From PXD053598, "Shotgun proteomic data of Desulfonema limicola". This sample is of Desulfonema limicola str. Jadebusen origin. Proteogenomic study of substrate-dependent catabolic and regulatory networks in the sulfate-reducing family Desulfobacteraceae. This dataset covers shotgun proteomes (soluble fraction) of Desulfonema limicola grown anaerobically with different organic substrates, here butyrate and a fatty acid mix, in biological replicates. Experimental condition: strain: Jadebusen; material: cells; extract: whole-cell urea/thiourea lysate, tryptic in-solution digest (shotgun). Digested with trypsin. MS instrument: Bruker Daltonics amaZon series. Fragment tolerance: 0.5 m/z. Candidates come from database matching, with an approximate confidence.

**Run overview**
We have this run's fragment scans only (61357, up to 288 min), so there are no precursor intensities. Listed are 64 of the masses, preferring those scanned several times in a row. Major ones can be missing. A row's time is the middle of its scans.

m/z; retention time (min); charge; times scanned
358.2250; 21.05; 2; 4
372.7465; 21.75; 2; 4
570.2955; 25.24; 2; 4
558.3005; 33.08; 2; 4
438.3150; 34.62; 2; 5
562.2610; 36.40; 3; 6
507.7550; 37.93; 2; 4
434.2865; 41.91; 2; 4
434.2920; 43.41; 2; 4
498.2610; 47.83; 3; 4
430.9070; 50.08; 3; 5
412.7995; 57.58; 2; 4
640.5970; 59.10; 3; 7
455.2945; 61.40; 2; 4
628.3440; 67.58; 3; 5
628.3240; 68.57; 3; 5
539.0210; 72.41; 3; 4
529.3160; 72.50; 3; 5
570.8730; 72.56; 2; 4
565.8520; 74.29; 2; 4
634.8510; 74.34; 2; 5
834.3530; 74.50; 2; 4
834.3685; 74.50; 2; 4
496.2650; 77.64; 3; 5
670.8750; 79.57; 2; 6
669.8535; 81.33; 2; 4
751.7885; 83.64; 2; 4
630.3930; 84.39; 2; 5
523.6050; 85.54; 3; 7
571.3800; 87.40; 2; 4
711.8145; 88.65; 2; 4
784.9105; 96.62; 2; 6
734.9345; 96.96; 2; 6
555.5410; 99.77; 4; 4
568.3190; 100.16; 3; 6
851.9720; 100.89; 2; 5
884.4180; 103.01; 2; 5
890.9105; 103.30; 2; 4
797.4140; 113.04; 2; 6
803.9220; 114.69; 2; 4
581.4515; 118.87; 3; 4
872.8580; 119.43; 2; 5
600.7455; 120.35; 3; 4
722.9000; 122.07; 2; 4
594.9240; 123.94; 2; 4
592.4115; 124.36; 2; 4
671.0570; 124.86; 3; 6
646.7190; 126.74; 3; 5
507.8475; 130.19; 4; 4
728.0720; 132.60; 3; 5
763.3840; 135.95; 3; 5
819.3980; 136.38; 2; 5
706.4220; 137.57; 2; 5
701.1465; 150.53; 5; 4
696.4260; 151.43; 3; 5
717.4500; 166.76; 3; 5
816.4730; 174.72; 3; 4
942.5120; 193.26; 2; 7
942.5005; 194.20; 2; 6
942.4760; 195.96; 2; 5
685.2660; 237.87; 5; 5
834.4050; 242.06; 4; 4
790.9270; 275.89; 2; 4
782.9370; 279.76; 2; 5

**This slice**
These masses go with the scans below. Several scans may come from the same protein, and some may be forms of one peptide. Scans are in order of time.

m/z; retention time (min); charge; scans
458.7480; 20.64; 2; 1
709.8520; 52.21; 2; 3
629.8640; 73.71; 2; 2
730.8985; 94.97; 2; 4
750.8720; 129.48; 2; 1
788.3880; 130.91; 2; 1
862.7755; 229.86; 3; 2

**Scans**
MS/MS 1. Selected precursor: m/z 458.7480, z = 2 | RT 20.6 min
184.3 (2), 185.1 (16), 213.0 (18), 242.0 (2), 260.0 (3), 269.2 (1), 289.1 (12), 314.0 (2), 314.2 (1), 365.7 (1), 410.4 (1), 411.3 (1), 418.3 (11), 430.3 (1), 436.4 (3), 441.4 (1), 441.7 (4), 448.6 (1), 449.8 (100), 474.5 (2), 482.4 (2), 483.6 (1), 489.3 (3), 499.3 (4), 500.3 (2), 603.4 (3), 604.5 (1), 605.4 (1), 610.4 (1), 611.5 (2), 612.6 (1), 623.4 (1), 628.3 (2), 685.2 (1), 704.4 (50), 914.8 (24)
Top candidate: VITNAEGGR (confident, 99%)
Ion assignments: 185.1 = a(2); 213.0 = b(2); 289.1 = y(3); 418.3 = y(4); 449.8 = prec-H2O++; 489.3 = y(5); 499.3 = b(5); 603.4 = y(6); 604.5 = y(6) iso1; 704.4 = y(7)

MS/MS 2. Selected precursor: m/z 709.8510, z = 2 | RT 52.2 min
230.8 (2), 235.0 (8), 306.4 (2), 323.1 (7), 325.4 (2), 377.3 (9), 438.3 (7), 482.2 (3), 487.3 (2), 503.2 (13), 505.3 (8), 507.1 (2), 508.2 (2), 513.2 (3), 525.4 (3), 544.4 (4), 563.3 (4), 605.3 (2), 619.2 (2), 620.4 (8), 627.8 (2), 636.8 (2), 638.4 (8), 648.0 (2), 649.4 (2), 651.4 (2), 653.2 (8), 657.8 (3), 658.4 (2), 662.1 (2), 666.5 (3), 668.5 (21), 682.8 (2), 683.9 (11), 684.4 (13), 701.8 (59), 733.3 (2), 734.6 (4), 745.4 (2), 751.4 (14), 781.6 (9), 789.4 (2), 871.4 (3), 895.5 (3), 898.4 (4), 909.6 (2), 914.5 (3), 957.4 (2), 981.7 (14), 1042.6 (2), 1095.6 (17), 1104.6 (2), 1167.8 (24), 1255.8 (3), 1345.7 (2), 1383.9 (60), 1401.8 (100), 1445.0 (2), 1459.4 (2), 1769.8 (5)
Top candidate: NHADSLIYQTEK (confident, 99%)
Ion assignments: 235.0 = b(2)-NH3; 306.4 = b(3)-NH3; 323.1 = b(3); 377.3 = y(3); 438.3 = b(4); 505.3 = y(4); 525.4 = b(5); 620.4 = b(6)-H2O; 638.4 = b(6); 653.2 = y(11)++; 668.5 = y(5); 734.6 = b(7)-NH3; 751.4 = b(7); 781.6 = y(6); 914.5 = b(8); 981.7 = y(8); 1042.6 = b(9); 1167.8 = y(10); 1255.8 = b(11)-NH3

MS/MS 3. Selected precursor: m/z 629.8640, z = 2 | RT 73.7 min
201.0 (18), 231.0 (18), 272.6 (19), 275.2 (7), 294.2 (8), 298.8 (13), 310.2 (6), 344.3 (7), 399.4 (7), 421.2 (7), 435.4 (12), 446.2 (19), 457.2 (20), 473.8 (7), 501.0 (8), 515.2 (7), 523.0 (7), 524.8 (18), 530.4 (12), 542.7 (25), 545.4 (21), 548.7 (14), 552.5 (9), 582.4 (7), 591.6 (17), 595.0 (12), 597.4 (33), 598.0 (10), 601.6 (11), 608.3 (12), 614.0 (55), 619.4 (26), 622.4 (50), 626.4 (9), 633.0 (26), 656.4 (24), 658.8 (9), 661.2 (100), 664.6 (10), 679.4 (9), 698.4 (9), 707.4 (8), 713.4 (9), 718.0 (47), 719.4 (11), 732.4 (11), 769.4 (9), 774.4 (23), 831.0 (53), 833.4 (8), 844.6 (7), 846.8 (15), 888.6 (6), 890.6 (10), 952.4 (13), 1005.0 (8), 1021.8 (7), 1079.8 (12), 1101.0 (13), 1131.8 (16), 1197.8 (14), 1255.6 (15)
Top candidate: unknown

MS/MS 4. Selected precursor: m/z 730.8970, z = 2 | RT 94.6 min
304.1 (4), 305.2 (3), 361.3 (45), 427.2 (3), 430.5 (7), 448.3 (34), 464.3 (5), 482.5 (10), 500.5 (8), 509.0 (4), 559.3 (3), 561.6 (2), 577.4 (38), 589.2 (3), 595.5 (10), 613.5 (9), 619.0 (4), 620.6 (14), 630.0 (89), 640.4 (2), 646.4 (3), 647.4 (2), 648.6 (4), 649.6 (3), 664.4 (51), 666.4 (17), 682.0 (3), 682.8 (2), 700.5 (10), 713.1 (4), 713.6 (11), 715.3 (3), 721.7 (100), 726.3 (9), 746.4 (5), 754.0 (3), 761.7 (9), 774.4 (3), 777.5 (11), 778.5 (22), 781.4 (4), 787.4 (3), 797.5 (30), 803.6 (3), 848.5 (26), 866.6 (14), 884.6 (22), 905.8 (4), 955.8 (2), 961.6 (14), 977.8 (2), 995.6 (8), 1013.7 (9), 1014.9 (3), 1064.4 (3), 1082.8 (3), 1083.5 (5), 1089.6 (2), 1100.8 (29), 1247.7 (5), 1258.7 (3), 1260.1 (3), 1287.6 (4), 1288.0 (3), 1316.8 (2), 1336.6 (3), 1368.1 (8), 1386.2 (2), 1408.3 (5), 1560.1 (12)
Top candidate: TTPSILAISESGER (confident, 99%)
Ion assignments: 361.3 = y(3); 448.3 = y(4); 482.5 = b(5)-H2O; 500.5 = b(5); 559.3 = y(5)-H2O; 577.4 = y(5); 595.5 = b(6)-H2O; 613.5 = b(6); 630.0 = y(12)++; 646.4 = y(6)-H2O; 664.4 = y(6); 666.4 = b(7)-H2O; 721.7 = prec-H2O++; 777.5 = y(7); 797.5 = b(8); 848.5 = y(8); 866.6 = b(9)-H2O; 884.6 = b(9); 961.6 = y(9); 995.6 = b(10)-H2O; 1013.7 = b(10); 1082.8 = b(11)-H2O; 1100.8 = b(11)

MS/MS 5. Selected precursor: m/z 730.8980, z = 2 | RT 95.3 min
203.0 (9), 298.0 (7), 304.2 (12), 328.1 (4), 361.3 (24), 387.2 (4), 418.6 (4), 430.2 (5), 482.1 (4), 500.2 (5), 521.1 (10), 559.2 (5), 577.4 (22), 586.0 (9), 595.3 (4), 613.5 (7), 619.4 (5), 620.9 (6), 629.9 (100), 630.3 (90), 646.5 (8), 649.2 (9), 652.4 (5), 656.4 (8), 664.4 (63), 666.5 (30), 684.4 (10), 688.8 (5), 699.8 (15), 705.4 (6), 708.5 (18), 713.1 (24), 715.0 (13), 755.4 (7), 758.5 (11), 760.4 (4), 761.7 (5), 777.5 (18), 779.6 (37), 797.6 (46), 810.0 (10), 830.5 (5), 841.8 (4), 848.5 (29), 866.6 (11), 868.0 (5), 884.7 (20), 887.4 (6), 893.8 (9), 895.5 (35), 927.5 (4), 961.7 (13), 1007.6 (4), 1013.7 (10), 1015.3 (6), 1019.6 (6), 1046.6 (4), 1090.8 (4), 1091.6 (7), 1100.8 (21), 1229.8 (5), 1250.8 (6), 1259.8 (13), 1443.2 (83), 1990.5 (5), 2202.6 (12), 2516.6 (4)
Same precursor as scan 4. The peaks in common include that scan's b(11), y(3), y(5), y(6), y(7), y(8), y(9) and y(12)++.
Top candidate: TTPSILAISESGER (confident, 99%)
Ion assignments: 304.2 = y(2); 361.3 = y(3); 387.2 = b(4); 430.2 = y(4)-H2O; 577.4 = y(5); 613.5 = b(6); 620.9 = y(12)-H2O++; 629.9 = y(12)++; 646.5 = y(6)-H2O; 664.4 = y(6); 666.5 = b(7)-H2O; 684.4 = b(7); 760.4 = y(7)-NH3; 777.5 = y(7); 779.6 = b(8)-H2O; 797.6 = b(8); 830.5 = y(8)-H2O; 848.5 = y(8); 866.6 = b(9)-H2O; 884.7 = b(9); 961.7 = y(9); 1013.7 = b(10); 1100.8 = b(11)

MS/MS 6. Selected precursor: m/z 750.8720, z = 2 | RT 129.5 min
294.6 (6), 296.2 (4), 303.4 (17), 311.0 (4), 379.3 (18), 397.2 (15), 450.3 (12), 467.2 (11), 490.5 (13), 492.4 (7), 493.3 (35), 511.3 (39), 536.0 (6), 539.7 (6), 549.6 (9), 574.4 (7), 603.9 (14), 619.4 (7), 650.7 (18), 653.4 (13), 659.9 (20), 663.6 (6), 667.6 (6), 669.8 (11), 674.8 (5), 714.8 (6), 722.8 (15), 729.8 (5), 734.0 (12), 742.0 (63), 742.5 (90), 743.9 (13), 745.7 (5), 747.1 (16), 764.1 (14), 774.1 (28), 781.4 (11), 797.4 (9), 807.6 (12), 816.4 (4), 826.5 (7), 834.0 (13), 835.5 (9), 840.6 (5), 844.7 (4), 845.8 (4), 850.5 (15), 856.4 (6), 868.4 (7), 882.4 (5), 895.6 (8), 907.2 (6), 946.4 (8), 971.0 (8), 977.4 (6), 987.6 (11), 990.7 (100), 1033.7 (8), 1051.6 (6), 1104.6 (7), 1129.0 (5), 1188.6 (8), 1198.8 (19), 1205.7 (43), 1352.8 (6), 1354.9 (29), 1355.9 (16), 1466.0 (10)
Top candidate: [Gln->pyro-Glu]-QAITNPENTVFGVK (confident, 99%)
Ion assignments: 296.2 = b(3); 303.4 = y(3); 379.3 = b(4)-H2O; 397.2 = b(4); 450.3 = y(4); 493.3 = b(5)-H2O; 511.3 = b(5); 549.6 = y(5); 650.7 = y(6); 659.9 = y(12)++; 742.0 = prec-H2O++; 990.7 = y(9); 1033.7 = b(10)-H2O; 1051.6 = b(10); 1104.6 = y(10); 1188.6 = y(11)-NH3; 1198.8 = b(11); 1205.7 = y(11); 1354.9 = b(13); 1355.9 = b(13) iso1

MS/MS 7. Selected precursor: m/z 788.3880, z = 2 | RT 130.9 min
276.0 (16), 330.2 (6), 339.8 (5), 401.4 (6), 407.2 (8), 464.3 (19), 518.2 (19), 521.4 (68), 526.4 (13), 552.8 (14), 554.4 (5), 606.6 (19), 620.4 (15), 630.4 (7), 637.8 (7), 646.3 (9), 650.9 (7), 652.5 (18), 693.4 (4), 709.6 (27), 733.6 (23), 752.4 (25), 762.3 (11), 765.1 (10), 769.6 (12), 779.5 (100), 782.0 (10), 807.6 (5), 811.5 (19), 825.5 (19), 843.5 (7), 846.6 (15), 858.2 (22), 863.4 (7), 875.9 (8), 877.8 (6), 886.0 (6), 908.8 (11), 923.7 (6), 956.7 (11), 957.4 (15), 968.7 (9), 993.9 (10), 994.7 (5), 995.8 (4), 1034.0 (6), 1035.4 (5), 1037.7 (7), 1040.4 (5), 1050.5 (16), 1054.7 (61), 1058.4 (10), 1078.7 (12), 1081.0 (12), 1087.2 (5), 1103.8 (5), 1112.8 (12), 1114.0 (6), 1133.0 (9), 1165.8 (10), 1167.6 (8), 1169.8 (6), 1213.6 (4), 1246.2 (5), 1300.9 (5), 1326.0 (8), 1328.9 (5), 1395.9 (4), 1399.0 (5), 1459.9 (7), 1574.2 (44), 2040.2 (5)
Top candidate: ASDIDEVILVGGMTR (confident, 99%)
Ion assignments: 407.2 = y(3); 464.3 = y(4); 521.4 = y(5); 620.4 = y(6); 709.6 = y(13)++; 733.6 = y(7); 779.5 = prec-H2O++; 825.5 = b(8)-H2O; 843.5 = b(8); 846.6 = y(8); 956.7 = b(9); 1037.7 = b(10)-H2O; 1112.8 = b(11); 1169.8 = b(12); 1300.9 = b(13)

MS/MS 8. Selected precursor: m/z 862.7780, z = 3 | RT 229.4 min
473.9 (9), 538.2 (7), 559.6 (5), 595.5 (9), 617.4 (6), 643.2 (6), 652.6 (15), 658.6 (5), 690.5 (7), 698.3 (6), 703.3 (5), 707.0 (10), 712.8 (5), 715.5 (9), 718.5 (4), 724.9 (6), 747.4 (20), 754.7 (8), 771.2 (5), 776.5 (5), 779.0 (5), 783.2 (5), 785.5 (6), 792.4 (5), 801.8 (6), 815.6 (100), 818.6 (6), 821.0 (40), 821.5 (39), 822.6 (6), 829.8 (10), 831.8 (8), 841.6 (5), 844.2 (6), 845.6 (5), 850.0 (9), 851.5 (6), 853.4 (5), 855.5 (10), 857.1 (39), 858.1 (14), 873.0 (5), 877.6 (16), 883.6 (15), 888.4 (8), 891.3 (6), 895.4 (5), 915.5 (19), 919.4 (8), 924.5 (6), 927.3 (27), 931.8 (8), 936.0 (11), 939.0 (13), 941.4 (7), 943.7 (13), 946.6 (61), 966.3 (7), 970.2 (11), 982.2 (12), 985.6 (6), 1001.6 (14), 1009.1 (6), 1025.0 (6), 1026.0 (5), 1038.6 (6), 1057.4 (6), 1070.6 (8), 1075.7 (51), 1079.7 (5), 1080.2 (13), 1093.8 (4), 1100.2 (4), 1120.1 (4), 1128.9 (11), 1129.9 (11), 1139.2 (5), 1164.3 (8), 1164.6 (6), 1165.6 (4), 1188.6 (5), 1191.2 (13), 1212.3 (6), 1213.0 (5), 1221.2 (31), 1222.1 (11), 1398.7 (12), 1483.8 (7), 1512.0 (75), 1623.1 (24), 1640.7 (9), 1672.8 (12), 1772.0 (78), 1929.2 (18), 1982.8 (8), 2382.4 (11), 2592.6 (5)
Top candidate: SKLESLVADLLDNLEMPC[Carbamidomethyl]QVALK (confident, 99%)
Ion assignments: 473.9 = y(8)++; 658.6 = b(6); 718.5 = y(6); 815.6 = y(7); 821.0 = b(15)++; 857.1 = prec-H2O+++; 877.6 = b(16)-H2O++; 915.5 = y(16)++; 943.7 = b(9); 946.6 = y(8); 1038.6 = b(10)-H2O; 1075.7 = y(9); 1128.9 = b(20)++; 1129.9 = y(20)++; 1164.3 = b(21)++; 1188.6 = y(10); 1512.0 = b(14); 1623.1 = b(15)-H2O; 1772.0 = b(16); 1929.2 = y(17)

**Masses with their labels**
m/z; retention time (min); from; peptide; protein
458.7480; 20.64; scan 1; VITNAEGGR; dnaK
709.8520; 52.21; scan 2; NHADSLIYQTEK; dnaK
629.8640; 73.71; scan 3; not assigned; -
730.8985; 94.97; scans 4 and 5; TTPSILAISESGER; dnaK
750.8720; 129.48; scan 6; [Gln->pyro-Glu]-QAITNPENTVFGVK; dnaK
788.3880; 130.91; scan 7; ASDIDEVILVGGMTR; dnaK
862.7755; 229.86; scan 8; SKLESLVADLLDNLEMPC[Carbamidomethyl]QVALK; dnaK

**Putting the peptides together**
- Scans 1, 2, 4, 5, 6, 7 and 8: 6 peptides of Chaperone protein DnaK (dnaK, A0A975GEU7). These scans cover residues 26-48, 57-70, 298-320, 326-340 and 532-543 of its 641 residues.